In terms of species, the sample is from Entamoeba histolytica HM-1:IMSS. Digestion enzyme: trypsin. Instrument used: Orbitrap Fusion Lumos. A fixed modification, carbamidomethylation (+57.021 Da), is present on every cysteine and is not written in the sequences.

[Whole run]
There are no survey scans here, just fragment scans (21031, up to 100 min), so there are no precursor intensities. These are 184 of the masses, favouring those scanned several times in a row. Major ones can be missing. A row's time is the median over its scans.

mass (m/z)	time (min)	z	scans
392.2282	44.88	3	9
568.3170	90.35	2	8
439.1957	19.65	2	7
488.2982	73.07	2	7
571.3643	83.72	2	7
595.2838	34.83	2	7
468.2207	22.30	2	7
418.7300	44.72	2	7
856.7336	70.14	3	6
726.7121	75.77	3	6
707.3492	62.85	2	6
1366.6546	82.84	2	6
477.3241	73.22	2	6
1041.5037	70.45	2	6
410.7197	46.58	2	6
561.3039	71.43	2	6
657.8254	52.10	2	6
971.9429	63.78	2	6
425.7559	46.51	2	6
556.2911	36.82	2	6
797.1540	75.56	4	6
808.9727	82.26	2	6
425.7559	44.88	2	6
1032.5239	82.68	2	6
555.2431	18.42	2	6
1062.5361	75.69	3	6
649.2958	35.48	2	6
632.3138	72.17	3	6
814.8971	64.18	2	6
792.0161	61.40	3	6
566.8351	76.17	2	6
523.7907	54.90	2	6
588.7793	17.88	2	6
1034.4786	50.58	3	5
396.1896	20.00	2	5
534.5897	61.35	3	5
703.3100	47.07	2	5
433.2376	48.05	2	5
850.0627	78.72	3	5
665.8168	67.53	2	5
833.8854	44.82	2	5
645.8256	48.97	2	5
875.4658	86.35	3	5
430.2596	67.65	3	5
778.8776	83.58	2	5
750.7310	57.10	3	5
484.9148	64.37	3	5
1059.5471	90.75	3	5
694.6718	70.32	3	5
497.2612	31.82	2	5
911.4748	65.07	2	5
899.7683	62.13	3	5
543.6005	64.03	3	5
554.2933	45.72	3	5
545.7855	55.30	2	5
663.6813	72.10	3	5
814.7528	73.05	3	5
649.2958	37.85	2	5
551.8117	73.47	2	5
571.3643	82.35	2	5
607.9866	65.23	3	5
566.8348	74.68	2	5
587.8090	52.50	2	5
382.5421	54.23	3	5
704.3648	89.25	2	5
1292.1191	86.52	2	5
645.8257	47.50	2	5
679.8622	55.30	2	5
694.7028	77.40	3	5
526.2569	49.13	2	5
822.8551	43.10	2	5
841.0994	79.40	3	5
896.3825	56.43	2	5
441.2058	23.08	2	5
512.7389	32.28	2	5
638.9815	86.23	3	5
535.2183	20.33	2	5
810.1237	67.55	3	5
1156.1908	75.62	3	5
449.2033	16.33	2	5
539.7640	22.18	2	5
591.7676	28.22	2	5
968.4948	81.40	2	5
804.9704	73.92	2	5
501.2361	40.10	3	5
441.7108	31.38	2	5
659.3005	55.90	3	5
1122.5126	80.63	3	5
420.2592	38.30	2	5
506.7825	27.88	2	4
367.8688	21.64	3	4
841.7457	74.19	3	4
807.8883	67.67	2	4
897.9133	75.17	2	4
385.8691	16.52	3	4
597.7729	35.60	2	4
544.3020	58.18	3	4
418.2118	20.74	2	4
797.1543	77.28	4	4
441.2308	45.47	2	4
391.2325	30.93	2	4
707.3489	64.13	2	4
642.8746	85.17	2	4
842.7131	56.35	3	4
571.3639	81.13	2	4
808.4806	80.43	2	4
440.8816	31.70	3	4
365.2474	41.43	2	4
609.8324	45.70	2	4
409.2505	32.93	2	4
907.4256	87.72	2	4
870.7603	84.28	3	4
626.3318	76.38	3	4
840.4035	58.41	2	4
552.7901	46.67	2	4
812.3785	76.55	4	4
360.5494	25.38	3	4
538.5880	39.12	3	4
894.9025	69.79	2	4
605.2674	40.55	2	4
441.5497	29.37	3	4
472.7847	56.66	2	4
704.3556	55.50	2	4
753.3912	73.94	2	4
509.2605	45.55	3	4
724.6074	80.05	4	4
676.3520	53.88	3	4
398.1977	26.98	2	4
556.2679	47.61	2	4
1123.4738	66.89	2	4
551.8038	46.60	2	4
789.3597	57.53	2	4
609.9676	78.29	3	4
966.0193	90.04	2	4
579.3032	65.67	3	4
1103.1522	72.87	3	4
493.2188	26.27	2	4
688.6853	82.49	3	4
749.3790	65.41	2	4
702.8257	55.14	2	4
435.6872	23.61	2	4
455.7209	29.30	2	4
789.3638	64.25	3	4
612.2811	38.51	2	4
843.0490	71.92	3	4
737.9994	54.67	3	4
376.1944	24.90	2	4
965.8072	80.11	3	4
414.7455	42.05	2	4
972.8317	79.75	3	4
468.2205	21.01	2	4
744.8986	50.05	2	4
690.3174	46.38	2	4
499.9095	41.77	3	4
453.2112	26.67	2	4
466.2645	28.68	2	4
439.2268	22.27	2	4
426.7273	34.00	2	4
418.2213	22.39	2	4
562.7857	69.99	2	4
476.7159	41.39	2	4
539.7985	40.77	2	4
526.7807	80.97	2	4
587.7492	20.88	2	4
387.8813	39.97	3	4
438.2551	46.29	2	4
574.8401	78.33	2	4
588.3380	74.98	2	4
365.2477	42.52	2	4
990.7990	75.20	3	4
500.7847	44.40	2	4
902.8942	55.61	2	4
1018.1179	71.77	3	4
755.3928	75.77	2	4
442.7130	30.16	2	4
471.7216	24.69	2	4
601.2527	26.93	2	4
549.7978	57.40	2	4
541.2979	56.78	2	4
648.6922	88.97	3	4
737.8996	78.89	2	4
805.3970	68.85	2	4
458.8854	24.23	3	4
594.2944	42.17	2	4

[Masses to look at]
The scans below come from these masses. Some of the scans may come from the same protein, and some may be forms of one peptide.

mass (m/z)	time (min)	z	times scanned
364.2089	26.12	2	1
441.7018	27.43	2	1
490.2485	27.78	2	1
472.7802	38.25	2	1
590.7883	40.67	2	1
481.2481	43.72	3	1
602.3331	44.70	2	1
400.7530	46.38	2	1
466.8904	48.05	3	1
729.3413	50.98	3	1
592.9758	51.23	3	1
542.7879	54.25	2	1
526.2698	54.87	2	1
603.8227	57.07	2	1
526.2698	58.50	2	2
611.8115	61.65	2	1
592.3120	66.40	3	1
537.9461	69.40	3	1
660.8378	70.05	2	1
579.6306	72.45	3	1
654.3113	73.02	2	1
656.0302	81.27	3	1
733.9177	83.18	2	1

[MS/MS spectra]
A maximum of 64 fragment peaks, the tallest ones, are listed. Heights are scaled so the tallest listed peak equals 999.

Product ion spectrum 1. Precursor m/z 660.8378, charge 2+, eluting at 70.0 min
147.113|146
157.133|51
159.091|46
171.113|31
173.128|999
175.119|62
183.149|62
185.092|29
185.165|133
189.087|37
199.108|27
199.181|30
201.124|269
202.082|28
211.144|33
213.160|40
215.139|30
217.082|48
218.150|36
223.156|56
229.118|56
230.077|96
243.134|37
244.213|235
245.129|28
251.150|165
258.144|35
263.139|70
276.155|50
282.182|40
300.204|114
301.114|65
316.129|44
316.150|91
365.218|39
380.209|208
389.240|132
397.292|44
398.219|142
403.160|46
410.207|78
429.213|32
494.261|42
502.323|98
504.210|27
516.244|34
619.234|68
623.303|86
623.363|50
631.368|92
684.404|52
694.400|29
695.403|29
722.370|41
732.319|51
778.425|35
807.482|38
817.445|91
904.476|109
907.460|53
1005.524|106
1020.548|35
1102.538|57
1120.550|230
Fragment assignments: y1 = 147.113; y2 = 276.155; y3 = 389.240; y4 = 502.323; y5 = 631.368; y6 = 817.445; y7 = 904.476; y8 = 1005.524; y9 = 1120.550; b2 = 201.124; b3 = 316.150; y2-H2O = 258.144; y8-H2O++ = 494.261; y9-H2O = 1102.538; a2 = 173.128; internal-TS = 189.087; internal-EI-CO = 215.139; internal-DT = 217.082; internal-LD = 229.118; internal-EI = 243.134; internal-WE = 316.129; internal-SWE = 403.160; internal-WEI = 429.213; internal-TSWE = 504.210; internal-SWEI = 516.244; imm. W = 159.091
Putative peptide: SLDTSWEILEK (0.99)

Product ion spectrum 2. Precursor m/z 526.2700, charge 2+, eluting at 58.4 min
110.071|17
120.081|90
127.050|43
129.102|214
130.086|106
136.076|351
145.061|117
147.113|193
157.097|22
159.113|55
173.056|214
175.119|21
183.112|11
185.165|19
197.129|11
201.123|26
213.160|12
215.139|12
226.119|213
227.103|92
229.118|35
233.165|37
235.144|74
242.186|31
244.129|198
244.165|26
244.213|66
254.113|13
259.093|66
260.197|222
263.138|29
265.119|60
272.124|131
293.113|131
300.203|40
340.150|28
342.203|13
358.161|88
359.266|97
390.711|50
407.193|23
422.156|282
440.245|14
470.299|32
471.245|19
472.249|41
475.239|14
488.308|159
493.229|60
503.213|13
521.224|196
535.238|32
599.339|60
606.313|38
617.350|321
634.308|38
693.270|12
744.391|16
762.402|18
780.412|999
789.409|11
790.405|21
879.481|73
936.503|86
Fragment assignments: y1 = 147.113; y2 = 260.197; b2 = 259.093; b3 = 422.156; y1-H2O = 129.102; y1-NH3 = 130.086; y2-H2O = 242.186; imm. Y = 136.076
Putative peptide: EEYEQIIK (0.25)

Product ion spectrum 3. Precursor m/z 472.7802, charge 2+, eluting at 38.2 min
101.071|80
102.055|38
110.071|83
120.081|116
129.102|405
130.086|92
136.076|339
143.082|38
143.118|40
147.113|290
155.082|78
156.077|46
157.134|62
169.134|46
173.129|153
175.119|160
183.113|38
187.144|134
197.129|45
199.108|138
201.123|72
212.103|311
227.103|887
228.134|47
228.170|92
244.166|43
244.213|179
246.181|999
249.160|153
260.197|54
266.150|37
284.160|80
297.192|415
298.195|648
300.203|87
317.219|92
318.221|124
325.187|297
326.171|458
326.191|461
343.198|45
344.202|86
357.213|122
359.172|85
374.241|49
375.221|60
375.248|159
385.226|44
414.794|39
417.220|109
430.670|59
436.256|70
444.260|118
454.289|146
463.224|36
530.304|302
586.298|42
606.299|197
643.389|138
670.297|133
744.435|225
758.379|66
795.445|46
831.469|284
Fragment assignments: y1 = 175.119; y3 = 417.220; y4 = 530.304; y5 = 643.389; y6 = 744.435; y7 = 831.469; b2 = 201.123; b2-H2O = 183.113; b3-H2O = 284.160; a2 = 173.129; imm. Q = 101.071
Putative peptide: ISTIIQNR (0.90)

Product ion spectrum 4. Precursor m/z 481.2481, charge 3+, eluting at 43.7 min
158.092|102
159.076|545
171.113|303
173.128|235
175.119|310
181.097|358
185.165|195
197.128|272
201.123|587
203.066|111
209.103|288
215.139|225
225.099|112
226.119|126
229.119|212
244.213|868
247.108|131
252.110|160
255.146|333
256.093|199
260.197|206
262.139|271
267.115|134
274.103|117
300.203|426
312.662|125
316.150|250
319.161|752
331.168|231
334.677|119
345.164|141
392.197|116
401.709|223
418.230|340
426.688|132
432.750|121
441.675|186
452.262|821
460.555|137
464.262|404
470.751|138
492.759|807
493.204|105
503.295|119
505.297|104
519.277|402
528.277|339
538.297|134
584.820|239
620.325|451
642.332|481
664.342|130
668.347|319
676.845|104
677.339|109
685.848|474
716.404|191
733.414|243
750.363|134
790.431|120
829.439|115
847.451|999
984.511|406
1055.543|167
Fragment assignments: y2 = 262.139; y3 = 319.161; y4 = 418.230; y5 = 519.277; y6 = 620.325; y7 = 733.414; y8 = 847.451; y9 = 984.511; y9++ = 492.759; y10 = 1055.543; y10++ = 528.277; y11++ = 584.820; y12++ = 642.332; y13++ = 685.848; b2 = 159.076; b3 = 274.103; y8-H2O = 829.439; y13-H2O++ = 676.845; y13-NH3++ = 677.339; b3-H2O = 256.093; internal-TV-CO = 173.128; internal-LT-H2O = 197.128; internal-TV = 201.123; internal-SD = 203.066; internal-AH = 209.103; internal-LT = 215.139; internal-DL = 229.119; internal-HN = 252.110; internal-SDL = 316.150
Putative peptide: ASDLAHNLTTVGDK (0.99)

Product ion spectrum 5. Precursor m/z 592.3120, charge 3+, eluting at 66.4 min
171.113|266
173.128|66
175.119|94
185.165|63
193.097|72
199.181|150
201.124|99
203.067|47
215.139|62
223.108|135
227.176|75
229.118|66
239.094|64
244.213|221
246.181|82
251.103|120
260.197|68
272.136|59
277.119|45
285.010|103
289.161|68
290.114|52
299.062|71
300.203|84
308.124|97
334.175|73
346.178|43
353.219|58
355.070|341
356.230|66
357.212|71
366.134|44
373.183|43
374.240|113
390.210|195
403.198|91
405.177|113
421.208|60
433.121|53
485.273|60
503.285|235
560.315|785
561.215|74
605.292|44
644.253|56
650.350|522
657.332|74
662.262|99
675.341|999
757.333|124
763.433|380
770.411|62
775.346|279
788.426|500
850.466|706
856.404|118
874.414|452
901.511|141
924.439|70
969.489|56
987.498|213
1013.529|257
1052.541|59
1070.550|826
Fragment assignments: y1 = 175.119; y2 = 289.161; y3 = 390.210; y5 = 560.315; y6 = 675.341; y7 = 788.426; y8 = 901.511; b2 = 203.067; b4 = 433.121; b5 = 561.215; b6 = 662.262; b7 = 775.346; b8 = 874.414; b9 = 987.498; y2-NH3 = 272.136; y3-NH3 = 373.183; y6-H2O = 657.332; y7-H2O = 770.411; b6-H2O = 644.253; b7-H2O = 757.333; b8-H2O = 856.404; b9-H2O = 969.489; internal-II-CO = 199.181; internal-ID-CO = 201.124; internal-TI = 215.139; internal-II = 227.176; internal-ID = 229.118
Putative peptide: SDDDKTIVIIDGLTNR (0.99)
Likely also present: IGYSLFEQVK/2 at m/z 592.32, with b2 = 171.113; y2 = 246.181; b3 = 334.175; y3 = 374.240; b4 = 421.208; y4 = 503.285; y5 = 650.350; y6 = 763.433; y7 = 850.466; y8 = 1013.529; y9 = 1070.550

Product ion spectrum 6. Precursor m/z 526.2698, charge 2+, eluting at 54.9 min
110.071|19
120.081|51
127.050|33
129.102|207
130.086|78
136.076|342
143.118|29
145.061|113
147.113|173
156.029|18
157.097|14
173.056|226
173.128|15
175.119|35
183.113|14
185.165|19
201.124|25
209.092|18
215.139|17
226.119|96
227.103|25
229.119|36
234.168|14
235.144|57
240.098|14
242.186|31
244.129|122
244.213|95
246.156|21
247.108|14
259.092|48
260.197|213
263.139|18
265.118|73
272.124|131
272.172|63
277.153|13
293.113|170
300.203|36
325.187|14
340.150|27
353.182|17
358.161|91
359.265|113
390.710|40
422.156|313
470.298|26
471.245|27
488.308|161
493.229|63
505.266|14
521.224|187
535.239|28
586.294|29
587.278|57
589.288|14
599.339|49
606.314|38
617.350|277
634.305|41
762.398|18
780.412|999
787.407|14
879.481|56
Fragment assignments: none
Putative peptide: unidentified

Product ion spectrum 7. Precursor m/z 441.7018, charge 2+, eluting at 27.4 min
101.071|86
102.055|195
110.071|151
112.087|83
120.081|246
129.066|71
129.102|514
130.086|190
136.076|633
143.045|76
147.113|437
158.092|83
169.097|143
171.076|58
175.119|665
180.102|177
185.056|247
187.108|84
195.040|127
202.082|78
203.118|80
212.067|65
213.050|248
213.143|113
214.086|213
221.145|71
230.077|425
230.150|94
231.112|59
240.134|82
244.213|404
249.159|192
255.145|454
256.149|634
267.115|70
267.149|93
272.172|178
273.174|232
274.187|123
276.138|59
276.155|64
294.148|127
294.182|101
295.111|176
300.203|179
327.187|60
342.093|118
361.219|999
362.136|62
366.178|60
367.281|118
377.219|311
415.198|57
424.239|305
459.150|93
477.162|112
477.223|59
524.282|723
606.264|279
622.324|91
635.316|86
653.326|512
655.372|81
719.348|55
Fragment assignments: y1 = 175.119; y2 = 274.187; y3 = 361.219; y4 = 524.282; y5 = 653.326; b2 = 230.077; y1-NH3 = 158.092; y5-H2O = 635.316; b2-H2O = 212.067; b2-NH3 = 213.050; b3-NH3 = 342.093; a2 = 202.082; imm. E = 102.055; imm. R-NH3 = 112.087; imm. Y = 136.076
Putative peptide: DNEYSVR (0.99)

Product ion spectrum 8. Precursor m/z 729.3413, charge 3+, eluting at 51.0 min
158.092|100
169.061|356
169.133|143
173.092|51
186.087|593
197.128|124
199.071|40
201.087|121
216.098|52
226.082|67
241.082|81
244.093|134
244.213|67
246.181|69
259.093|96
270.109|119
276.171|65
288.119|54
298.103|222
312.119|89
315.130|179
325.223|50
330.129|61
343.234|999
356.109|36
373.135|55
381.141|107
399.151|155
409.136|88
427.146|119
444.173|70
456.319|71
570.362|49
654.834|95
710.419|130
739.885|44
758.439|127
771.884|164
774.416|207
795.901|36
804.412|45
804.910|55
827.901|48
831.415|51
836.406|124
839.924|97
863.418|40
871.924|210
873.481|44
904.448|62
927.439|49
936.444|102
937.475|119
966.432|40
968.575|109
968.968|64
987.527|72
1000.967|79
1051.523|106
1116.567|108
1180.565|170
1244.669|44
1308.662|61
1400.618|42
Fragment assignments: y2 = 246.181; y3 = 343.234; y4 = 456.319; y5 = 570.362; y7 = 774.416; y8 = 937.475; y9 = 1051.523; y10 = 1180.565; y11 = 1308.662; y11++ = 654.834; y13++ = 771.884; y14++ = 836.406; y15++ = 871.924; y16++ = 936.444; y17++ = 1000.967; b2 = 186.087; b3 = 315.130; b4 = 444.173; y3-H2O = 325.223; y7-CH4SO = 710.419; y8-CH4SO = 873.481; y9-CH4SO = 987.527; y10-CH4SO = 1116.567; y11-CH4SO = 1244.669; y13-CH4SO++ = 739.885; y14-CH4SO++ = 804.412; y15-CH4SO++ = 839.924; y15-NH3++ = 863.418; y16-CH4SO++ = 904.448; y16-H2O++ = 927.439; y17-CH4SO++ = 968.968; b2-NH3 = 169.061; b3-NH3 = 298.103; b4-NH3 = 427.146; a2 = 158.092; internal-PV-CO = 169.133; internal-EA-CO = 173.092; internal-PV = 197.128; internal-EA = 201.087; internal-NE-CO = 216.098; internal-NE-H2O = 226.082; internal-EE-H2O = 241.082; internal-NE = 244.093; internal-EE = 259.093; internal-AES-H2O = 270.109; internal-FK = 276.171; internal-AES = 288.119; internal-EEA-H2O = 312.119; internal-EEA = 330.129; internal-NEE = 373.135; y14-CH4SO++ iso1 = 804.910
Putative peptide: ANEEAESFKENYGM(+15.99)NIPVK (0.99)

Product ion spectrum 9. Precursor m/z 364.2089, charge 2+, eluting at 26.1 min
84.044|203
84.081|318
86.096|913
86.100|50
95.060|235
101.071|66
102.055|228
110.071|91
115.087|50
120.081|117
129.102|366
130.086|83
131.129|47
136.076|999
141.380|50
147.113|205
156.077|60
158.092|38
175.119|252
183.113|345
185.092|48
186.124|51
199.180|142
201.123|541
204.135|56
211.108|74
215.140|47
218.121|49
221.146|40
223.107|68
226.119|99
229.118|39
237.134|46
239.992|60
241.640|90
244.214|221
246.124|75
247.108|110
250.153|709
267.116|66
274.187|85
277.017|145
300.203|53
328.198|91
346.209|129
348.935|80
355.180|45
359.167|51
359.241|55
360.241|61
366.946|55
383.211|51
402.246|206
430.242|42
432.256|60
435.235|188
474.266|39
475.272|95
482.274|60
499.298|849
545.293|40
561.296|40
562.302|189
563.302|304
Fragment assignments: none
Putative peptide: no peptide assigned

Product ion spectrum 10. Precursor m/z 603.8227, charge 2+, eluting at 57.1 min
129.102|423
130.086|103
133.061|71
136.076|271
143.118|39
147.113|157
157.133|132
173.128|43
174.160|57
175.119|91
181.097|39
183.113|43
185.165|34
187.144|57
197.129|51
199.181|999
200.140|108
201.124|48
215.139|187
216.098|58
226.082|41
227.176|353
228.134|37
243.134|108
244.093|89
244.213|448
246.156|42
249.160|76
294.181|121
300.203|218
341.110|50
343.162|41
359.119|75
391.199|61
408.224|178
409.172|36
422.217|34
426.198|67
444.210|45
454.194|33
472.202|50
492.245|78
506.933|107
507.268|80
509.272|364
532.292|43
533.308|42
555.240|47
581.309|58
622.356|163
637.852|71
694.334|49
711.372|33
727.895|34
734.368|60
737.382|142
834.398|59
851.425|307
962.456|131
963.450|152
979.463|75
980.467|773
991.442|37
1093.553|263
Fragment assignments: y1 = 147.113; y2 = 294.181; y3 = 408.224; y4 = 509.272; y5 = 622.356; y6 = 737.382; y7 = 851.425; y8 = 980.467; y9 = 1093.553; b2 = 227.176; y1-H2O = 129.102; y1-NH3 = 130.086; y3-NH3 = 391.199; y4-NH3 = 492.245; y7-NH3 = 834.398; y8-H2O = 962.456; y8-NH3 = 963.450; a2 = 199.181; internal-IT-CO = 187.144; internal-IT-H2O = 197.129; internal-IT = 215.139; internal-TN = 216.098; internal-EN-H2O = 226.082; internal-LE = 243.134; internal-EN = 244.093; internal-END-H2O = 341.110; internal-NDI = 343.162; internal-END = 359.119; internal-NDIT = 444.210; internal-LEND = 472.202
Putative peptide: ILENDITNFK (0.99)

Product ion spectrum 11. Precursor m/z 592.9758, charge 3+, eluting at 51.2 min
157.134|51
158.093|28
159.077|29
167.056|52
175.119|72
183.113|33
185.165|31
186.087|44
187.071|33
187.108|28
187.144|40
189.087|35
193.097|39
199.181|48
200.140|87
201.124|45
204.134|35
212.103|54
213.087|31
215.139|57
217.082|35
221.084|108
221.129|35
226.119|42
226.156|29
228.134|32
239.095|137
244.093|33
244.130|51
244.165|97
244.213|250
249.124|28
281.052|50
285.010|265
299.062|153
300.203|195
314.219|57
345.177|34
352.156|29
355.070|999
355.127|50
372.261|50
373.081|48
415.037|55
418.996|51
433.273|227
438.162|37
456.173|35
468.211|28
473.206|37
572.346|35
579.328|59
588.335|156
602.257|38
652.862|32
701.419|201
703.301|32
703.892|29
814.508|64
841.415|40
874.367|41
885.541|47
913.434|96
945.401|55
Fragment assignments: y2 = 244.165; y3 = 372.261; y5 = 588.335; y6 = 701.419; y7 = 814.508; y8 = 885.541; y11++ = 579.328; y12++ = 652.862; y2-H2O = 226.156; b3-NH3 = 355.127; b4-NH3 = 456.173; b5-H2O = 602.257; b6-H2O = 703.301; b8-H2O = 874.367; b9-H2O = 945.401
Putative peptide: QQDTFTGNALLTDKPK (0.99)

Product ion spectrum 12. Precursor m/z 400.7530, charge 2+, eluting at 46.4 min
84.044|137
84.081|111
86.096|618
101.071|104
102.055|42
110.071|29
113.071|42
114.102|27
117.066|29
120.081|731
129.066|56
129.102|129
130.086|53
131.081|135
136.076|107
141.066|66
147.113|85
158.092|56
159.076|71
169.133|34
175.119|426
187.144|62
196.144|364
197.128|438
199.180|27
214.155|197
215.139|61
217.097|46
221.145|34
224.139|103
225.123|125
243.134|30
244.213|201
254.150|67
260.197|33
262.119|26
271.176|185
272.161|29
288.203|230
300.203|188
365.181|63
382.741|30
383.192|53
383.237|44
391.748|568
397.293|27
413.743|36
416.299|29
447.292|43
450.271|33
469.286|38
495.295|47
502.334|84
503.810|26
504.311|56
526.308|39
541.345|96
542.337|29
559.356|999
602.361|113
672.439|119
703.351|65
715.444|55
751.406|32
Fragment assignments: y1 = 175.119; y2 = 288.203; y4 = 502.334; y5 = 559.356; y6 = 672.439; y1-NH3 = 158.092; y5-H2O = 541.345; b2-H2O = 224.139; b2-NH3 = 225.123; b4-NH3 = 383.192; b5-H2O = 495.295; a1 = 101.071; a2 = 214.155; a3 = 271.176; prec-H2O++ = 391.748; internal-GT-CO = 131.081; internal-GT-H2O = 141.066; internal-GT = 159.076; internal-TL-CO = 187.144; internal-TL-H2O = 197.128; internal-TL = 215.139; internal-LGT-H2O = 254.150; internal-LGT = 272.161; imm. Q-NH3 = 84.044; imm. L/I = 86.096
Putative peptide: QLGTLIR (0.99)

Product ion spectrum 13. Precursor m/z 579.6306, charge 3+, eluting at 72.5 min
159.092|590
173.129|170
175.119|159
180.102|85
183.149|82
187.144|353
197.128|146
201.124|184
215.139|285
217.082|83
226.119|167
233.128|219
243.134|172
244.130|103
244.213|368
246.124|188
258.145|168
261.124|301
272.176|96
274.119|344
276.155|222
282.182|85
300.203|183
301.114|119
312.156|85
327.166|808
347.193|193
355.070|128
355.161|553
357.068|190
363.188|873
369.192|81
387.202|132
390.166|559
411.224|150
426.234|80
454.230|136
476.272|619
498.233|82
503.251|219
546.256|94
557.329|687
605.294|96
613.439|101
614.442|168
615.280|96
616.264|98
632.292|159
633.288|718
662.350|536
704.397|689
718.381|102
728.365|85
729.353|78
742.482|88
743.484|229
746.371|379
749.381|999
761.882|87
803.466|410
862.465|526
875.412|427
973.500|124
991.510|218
Fragment assignments: y2 = 276.155; y3 = 363.188; y4 = 476.272; y5 = 662.350; y6 = 749.381; y7 = 862.465; y8 = 991.510; b2 = 244.130; b5 = 633.288; b6 = 746.371; b7 = 875.412; y2-H2O = 258.145; y8-H2O = 973.500; b2-H2O = 226.119; b5-H2O = 615.280; b5-NH3 = 616.264; b6-H2O = 728.365; a5 = 605.294; a6 = 718.381; internal-LS-CO = 173.129; internal-LS = 201.124; internal-EI-CO = 215.139; internal-SE = 217.082; internal-PY-CO = 233.128; internal-EI = 243.134; internal-SW-CO = 246.124; internal-PY = 261.124; internal-SW = 274.119; internal-LSW-H2O = 369.192; internal-LSW = 387.202; internal-PYE = 390.166; internal-PYEI = 503.251; internal-PYEIE = 632.292; imm. W = 159.092
Putative peptide: DKPYEIELSWISEK (0.99)

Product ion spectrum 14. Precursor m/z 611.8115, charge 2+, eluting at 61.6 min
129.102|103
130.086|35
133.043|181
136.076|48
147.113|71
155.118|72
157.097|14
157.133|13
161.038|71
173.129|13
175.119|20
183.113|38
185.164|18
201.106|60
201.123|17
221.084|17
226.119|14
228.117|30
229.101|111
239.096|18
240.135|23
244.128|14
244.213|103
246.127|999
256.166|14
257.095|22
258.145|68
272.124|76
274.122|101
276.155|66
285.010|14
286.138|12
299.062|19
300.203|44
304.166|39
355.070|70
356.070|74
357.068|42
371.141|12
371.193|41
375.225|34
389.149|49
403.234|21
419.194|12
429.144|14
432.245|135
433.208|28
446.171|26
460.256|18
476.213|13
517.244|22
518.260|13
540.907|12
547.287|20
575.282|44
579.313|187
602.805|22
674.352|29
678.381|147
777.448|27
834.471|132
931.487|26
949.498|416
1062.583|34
Fragment assignments: y1 = 147.113; y2 = 276.155; y3 = 375.225; y4 = 432.245; y5 = 579.313; y6 = 678.381; y7 = 777.448; y8 = 834.471; y9 = 949.498; y10 = 1062.583; b2 = 274.122; b3 = 389.149; b4 = 446.171; y1-H2O = 129.102; y1-NH3 = 130.086; y2-H2O = 258.145; y9-H2O = 931.487; b3-H2O = 371.141; a1 = 133.043; a2 = 246.127; prec-H2O++ = 602.805; internal-GV = 157.097; internal-GVV = 256.166; internal-DGV = 272.124; internal-IDG = 286.138; internal-VFG = 304.166; internal-DGVV = 371.193; internal-GVVF = 403.234; internal-FGVE = 433.208
Putative peptide: CIDGVVFGVEK (0.99)

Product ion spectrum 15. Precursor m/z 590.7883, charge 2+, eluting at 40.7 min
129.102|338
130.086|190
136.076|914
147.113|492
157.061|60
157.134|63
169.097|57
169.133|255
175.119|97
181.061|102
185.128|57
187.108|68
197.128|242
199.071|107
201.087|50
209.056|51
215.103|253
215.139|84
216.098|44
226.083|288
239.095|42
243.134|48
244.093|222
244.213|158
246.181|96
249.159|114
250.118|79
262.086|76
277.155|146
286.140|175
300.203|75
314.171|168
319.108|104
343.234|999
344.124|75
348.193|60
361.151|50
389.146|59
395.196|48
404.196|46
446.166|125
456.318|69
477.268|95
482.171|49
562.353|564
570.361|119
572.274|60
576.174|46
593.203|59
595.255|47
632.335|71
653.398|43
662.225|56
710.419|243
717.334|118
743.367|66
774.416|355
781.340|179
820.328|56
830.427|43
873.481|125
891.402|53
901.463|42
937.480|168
Compared with scan 8, the neutral mass is about 1005.44 Da lighter. The peaks in common include that scan's y2, y3, y4, y5, y7 and y8.
Fragment assignments: y1 = 147.113; y2 = 246.181; y3 = 343.234; y4 = 456.318; y5 = 570.361; y7 = 774.416; y8 = 937.480; b2 = 244.093; y1-H2O = 129.102; y1-NH3 = 130.086; y6-CH4SO = 653.398; y7-CH4SO = 710.419; y8-CH4SO = 873.481; b2-H2O = 226.083; b3-H2O = 389.146; b4-H2O = 446.166; b5-H2O = 593.203; b7-H2O = 820.328; a2 = 216.098; internal-PV-CO = 169.133; internal-PV = 197.128; internal-M(+15.99)N = 262.086; internal-GM(+15.99)N = 319.108; internal-NYGM(+15.99) = 482.171; imm. Y = 136.076
Putative peptide: ENYGM(+15.99)NIPVK (0.99)

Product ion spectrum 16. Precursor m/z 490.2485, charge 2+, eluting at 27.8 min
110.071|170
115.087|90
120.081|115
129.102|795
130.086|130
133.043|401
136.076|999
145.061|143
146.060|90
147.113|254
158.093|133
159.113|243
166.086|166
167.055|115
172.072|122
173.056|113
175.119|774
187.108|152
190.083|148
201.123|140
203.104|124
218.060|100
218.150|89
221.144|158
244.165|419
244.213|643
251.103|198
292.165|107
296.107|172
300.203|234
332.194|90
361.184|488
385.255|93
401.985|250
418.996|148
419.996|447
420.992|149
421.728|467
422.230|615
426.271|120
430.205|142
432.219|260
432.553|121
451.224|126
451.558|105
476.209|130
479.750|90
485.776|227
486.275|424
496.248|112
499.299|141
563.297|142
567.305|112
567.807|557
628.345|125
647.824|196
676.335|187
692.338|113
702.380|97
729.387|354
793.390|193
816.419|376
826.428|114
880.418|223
Fragment assignments: y1 = 175.119; y4 = 563.297; y5 = 692.338; y6 = 793.390; y7 = 880.418; b2 = 187.108; y1-NH3 = 158.093; y4-CH4SO = 499.299; y5-CH4SO = 628.345; y6-CH4SO = 729.387; y7-CH4SO = 816.419; a2 = 159.113
Putative peptide: VSTEM(+15.99)LQR (0.90)

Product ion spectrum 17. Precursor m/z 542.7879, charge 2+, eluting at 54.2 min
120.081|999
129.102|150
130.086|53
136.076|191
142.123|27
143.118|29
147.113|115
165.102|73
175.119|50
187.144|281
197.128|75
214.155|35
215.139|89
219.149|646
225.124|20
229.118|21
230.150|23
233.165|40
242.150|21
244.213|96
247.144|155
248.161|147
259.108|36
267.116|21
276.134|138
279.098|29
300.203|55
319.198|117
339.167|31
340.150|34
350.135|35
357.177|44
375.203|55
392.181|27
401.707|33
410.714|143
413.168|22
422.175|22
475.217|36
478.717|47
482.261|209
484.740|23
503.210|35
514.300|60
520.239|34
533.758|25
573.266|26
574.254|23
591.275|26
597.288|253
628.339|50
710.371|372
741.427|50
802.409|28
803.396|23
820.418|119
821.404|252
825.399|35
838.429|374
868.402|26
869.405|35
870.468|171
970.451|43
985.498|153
Fragment assignments: y1 = 147.113; y2 = 248.161; y3 = 319.198; y4 = 482.261; y5 = 597.288; y6 = 710.371; y7 = 838.429; y8 = 985.498; b2 = 247.144; b3 = 375.203; y1-H2O = 129.102; y1-NH3 = 130.086; y2-H2O = 230.150; y7-H2O = 820.418; y7-NH3 = 821.404; y7-H2O++ = 410.714; y8-NH3++ = 484.740; a2 = 219.149; internal-QI-CO = 214.155; internal-ID = 229.118; internal-QI = 242.150; internal-FQ = 276.134; internal-DY = 279.098; internal-DYA = 350.135; internal-QID = 357.177; internal-IDY = 392.181; internal-QIDY = 520.239; imm. F = 120.081; imm. Y = 136.076
Putative peptide: VFQIDYATK (0.99)

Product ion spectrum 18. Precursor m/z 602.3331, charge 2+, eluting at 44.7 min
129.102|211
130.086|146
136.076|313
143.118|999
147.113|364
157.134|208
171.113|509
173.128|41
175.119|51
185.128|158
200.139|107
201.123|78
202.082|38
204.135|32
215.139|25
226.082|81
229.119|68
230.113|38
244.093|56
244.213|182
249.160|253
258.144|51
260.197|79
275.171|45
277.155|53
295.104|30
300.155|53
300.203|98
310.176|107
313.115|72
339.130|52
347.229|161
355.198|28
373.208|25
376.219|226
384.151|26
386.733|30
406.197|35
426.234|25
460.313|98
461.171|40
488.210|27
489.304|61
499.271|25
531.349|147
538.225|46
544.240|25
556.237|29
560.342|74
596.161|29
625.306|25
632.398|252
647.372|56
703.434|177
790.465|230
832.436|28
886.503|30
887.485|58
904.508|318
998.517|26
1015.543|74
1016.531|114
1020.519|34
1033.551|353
Fragment assignments: y1 = 147.113; y2 = 260.197; y3 = 347.229; y4 = 460.313; y5 = 531.349; y6 = 632.398; y7 = 703.434; y8 = 790.465; y9 = 904.508; y10 = 1033.551; b2 = 171.113; b3 = 300.155; y1-H2O = 129.102; y1-NH3 = 130.086; y8-H2O++ = 386.733; y9-H2O = 886.503; y9-NH3 = 887.485; y10-H2O = 1015.543; y10-NH3 = 1016.531; a2 = 143.118; internal-AL-CO = 157.134; internal-LS-CO = 173.128; internal-AL = 185.128; internal-LS = 201.123; internal-NS = 202.082; internal-EN-H2O = 226.082; internal-VE = 229.119; internal-EN = 244.093; internal-TALS = 373.208
Putative peptide: AVENSATALSIK (0.99)

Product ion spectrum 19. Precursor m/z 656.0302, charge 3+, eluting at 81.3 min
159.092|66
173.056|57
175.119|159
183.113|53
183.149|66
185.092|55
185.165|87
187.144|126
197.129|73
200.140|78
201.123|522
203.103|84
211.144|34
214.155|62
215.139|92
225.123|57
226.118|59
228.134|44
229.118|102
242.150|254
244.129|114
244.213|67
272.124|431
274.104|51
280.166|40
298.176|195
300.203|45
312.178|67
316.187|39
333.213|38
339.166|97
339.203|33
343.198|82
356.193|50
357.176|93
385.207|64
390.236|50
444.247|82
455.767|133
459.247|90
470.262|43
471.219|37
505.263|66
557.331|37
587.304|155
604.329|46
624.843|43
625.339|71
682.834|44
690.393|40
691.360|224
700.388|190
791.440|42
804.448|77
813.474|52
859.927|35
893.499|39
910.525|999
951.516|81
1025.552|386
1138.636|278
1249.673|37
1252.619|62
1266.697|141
Fragment assignments: y1 = 175.119; y2 = 312.178; y3 = 459.247; y6 = 813.474; y7 = 910.525; y7++ = 455.767; y8 = 1025.552; y9 = 1138.636; y11++ = 690.393; y13++ = 791.440; b2 = 173.056; b3 = 272.124; b4 = 385.207; b6 = 587.304; b7 = 700.388; b12 = 1266.697; y7-NH3 = 893.499; y10-H2O++ = 624.843; y10-NH3++ = 625.339; b12-NH3 = 1249.673; a3 = 244.129; internal-PI-CO = 183.149; internal-TT-H2O = 185.092; internal-IT-CO = 187.144; internal-IT-H2O = 197.129; internal-LD-CO = 201.123; internal-TT = 203.103; internal-PI = 211.144; internal-LQ-CO = 214.155; internal-IT = 215.139; internal-LD = 229.118; internal-LQ = 242.150; internal-ITT-H2O = 298.176; internal-ITT = 316.187; internal-TLQ = 343.198; internal-QLD = 357.176; internal-TTLQ = 444.247; internal-LQLD = 470.262
Putative peptide: GDVITTLQLDPILQFHR (0.99)

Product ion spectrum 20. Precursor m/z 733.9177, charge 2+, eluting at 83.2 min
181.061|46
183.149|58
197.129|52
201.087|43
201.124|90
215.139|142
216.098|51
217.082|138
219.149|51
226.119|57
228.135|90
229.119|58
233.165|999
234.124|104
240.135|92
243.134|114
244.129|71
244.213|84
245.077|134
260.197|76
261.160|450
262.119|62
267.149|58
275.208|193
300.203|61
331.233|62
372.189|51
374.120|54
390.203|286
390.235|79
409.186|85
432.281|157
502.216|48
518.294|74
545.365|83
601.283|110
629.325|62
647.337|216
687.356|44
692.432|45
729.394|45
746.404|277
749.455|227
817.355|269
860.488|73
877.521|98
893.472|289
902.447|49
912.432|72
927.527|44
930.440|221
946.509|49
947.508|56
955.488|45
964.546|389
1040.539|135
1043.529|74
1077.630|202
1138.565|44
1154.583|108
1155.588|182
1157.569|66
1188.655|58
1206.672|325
Fragment assignments: y2 = 260.197; y3 = 331.233; y4 = 432.281; y5 = 545.365; y6 = 692.432; y7 = 749.455; y8 = 877.521; y9 = 964.546; y10 = 1077.630; y11 = 1206.672; b2 = 261.160; b3 = 390.203; y8-NH3 = 860.488; y11-H2O = 1188.655; b3-H2O = 372.189; a2 = 233.165; internal-LT-H2O = 197.129; internal-LS = 201.124; internal-LT = 215.139; internal-SQ = 216.098; internal-IE = 243.134
Putative peptide: FIELSQGFLTALK (0.99)

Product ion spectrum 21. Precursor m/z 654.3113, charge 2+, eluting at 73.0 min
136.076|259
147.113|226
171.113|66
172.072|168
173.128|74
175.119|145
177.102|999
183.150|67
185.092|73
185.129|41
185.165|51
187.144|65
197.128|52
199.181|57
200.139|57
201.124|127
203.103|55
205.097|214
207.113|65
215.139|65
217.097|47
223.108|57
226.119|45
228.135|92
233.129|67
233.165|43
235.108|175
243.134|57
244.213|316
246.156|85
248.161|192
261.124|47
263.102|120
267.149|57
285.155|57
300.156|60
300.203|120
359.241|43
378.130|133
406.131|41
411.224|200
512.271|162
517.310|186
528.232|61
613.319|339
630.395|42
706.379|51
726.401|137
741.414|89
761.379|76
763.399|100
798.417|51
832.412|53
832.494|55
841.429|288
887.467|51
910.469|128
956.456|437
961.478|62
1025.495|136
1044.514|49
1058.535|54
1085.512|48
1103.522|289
Fragment assignments: y1 = 147.113; y2 = 248.161; y3 = 411.224; y4 = 512.271; y5 = 613.319; y6 = 726.401; y7 = 841.429; y8 = 956.456; y9 = 1103.522; b2 = 205.097; y9-H2O = 1085.512; a2 = 177.102; internal-TT-H2O = 185.092; internal-IT-CO = 187.144; internal-IT-H2O = 197.128; internal-TT = 203.103; internal-IT = 215.139; internal-FD-CO = 235.108; internal-FD = 263.102; internal-FDD = 378.130; imm. Y = 136.076
Putative peptide: GFFDDITTYTK (0.99)

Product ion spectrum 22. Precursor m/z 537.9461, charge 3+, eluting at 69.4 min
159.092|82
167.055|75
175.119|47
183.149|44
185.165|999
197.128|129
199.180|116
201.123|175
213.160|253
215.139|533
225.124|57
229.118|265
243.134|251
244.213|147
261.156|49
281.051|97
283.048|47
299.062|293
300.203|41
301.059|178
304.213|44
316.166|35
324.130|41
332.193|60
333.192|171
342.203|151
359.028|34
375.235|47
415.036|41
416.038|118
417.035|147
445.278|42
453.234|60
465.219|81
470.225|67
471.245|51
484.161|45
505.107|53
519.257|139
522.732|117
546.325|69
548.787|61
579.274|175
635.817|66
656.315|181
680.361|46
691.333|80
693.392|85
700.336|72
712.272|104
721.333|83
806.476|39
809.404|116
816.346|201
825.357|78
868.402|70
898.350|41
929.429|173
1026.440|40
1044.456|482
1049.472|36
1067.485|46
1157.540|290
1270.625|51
Fragment assignments: y2 = 333.192; y4 = 519.257; y5 = 656.315; y6 = 816.346; y7 = 929.429; y7++ = 465.219; y8 = 1044.456; y8++ = 522.732; y9 = 1157.540; y9++ = 579.274; y10 = 1270.625; y10++ = 635.817; y11++ = 700.336; b2 = 213.160; b3 = 342.203; y2-NH3 = 316.166; y8-H2O = 1026.440; y11-H2O++ = 691.333; a2 = 185.165; internal-VE-CO = 201.123; internal-EI-CO = 215.139; internal-EI-H2O = 225.124; internal-VE = 229.118; internal-EI = 243.134; internal-HGE = 324.130; internal-EIID = 471.245; internal-CHGE = 484.161; imm. W = 159.092
Putative peptide: LVEIIDLCHGEWK (0.99)

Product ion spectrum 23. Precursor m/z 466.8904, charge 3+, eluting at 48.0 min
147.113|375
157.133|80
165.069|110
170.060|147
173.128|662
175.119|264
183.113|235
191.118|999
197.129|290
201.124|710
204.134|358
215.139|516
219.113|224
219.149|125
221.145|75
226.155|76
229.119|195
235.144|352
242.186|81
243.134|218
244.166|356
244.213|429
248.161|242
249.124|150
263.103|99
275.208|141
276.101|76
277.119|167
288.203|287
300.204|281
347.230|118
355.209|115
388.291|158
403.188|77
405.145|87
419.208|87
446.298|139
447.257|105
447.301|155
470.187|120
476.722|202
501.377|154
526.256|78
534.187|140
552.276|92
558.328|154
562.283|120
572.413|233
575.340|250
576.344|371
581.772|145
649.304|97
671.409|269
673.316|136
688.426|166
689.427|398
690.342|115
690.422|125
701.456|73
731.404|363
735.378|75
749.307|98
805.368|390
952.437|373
Fragment assignments: y1 = 147.113; y2 = 204.134; y4 = 447.257; y5 = 562.283; y6 = 690.342; y7 = 805.368; y7++ = 403.188; y8 = 952.437; y8++ = 476.722; y9++ = 526.256; b2 = 219.113; y6-NH3 = 673.316; y10-H2O++ = 581.772; a2 = 191.118
Putative peptide: AFEVFDQDKDGK (0.99)
Likely also present: EIIEVVTK/2 at m/z 465.78, with b2 = 243.134; y2 = 248.161; y3 = 347.230; y4 = 446.298; y5 = 575.340; y6 = 688.426

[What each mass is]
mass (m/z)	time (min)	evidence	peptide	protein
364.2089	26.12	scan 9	unlabelled	-
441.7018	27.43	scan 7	DNEYSVR	Translation initiation factor eIF2B subunit epsilon (C4LXH0)
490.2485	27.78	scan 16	VSTEM(+15.99)LQR	Translation initiation factor eIF2B subunit epsilon (C4LXH0)
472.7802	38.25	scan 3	ISTIIQNR	Translation initiation factor eIF2B subunit epsilon (C4LXH0)
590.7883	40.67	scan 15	ENYGM(+15.99)NIPVK	Proteasome subunit alpha type (C4MAW8)
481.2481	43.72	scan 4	ASDLAHNLTTVGDK	Calmodulin, putative (C4MB98)
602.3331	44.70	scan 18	AVENSATALSIK	Proteasome subunit alpha type (C4MAW8)
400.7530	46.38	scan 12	QLGTLIR	Calmodulin, putative (C4MB98)
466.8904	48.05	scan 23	AFEVFDQDKDGK	Calmodulin, putative (C4MB98)
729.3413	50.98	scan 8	ANEEAESFKENYGM(+15.99)NIPVK	Proteasome subunit alpha type (C4MAW8)
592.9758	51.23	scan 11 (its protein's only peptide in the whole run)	QQDTFTGNALLTDKPK	Serine-threonine rich protein (C4M3E4) (rests on one peptide)
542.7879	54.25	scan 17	VFQIDYATK	Proteasome subunit alpha type (C4MAW8)
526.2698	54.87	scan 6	unlabelled	-
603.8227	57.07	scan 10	ILENDITNFK	Translation initiation factor eIF2B subunit epsilon (C4LXH0)
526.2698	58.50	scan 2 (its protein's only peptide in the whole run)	EEYEQIIK (only a guess)	Uncharacterized protein (C4LS87), if the peptide is right (rests on one peptide)
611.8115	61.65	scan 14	CIDGVVFGVEK	Proteasome subunit alpha type (C4MAW8)
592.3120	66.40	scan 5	SDDDKTIVIIDGLTNR	Translation initiation factor eIF2B subunit epsilon (C4LXH0)
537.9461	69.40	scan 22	LVEIIDLCHGEWK	Proteasome subunit alpha type (C4MAW8)
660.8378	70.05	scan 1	SLDTSWEILEK	Translation initiation factor eIF2B subunit epsilon (C4LXH0)
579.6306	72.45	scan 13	DKPYEIELSWISEK	Proteasome subunit alpha type (C4MAW8)
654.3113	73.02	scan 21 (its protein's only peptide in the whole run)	GFFDDITTYTK	Rab family GTPase (C4LTJ7) (rests on one peptide)
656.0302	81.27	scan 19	GDVITTLQLDPILQFHR	Translation initiation factor eIF2B subunit epsilon (C4LXH0)
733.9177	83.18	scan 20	FIELSQGFLTALK	Translation initiation factor eIF2B subunit epsilon (C4LXH0)

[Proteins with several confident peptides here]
- Scans 1, 3, 5, 7, 10, 16, 19 and 20: 8 peptides of Translation initiation factor eIF2B subunit epsilon (EHI_131020, C4LXH0). These scans cover residues 64-71, 111-127, 151-166, 236-245, 253-259, 269-276, 520-530 and 593-605 of its 634 residues.
- Scans 4, 12 and 23: 3 peptides of Calmodulin, putative (EHI_000130, C4MB98). These scans cover residues 34-40, 91-102 and 105-118 of its 150 residues.
- Scans 8, 13, 14, 15, 17, 18 and 22: 7 peptides of Proteasome subunit alpha type (EHI_029210, C4MAW8). These scans cover residues 21-52, 92-110 and 193-219 of its 247 residues.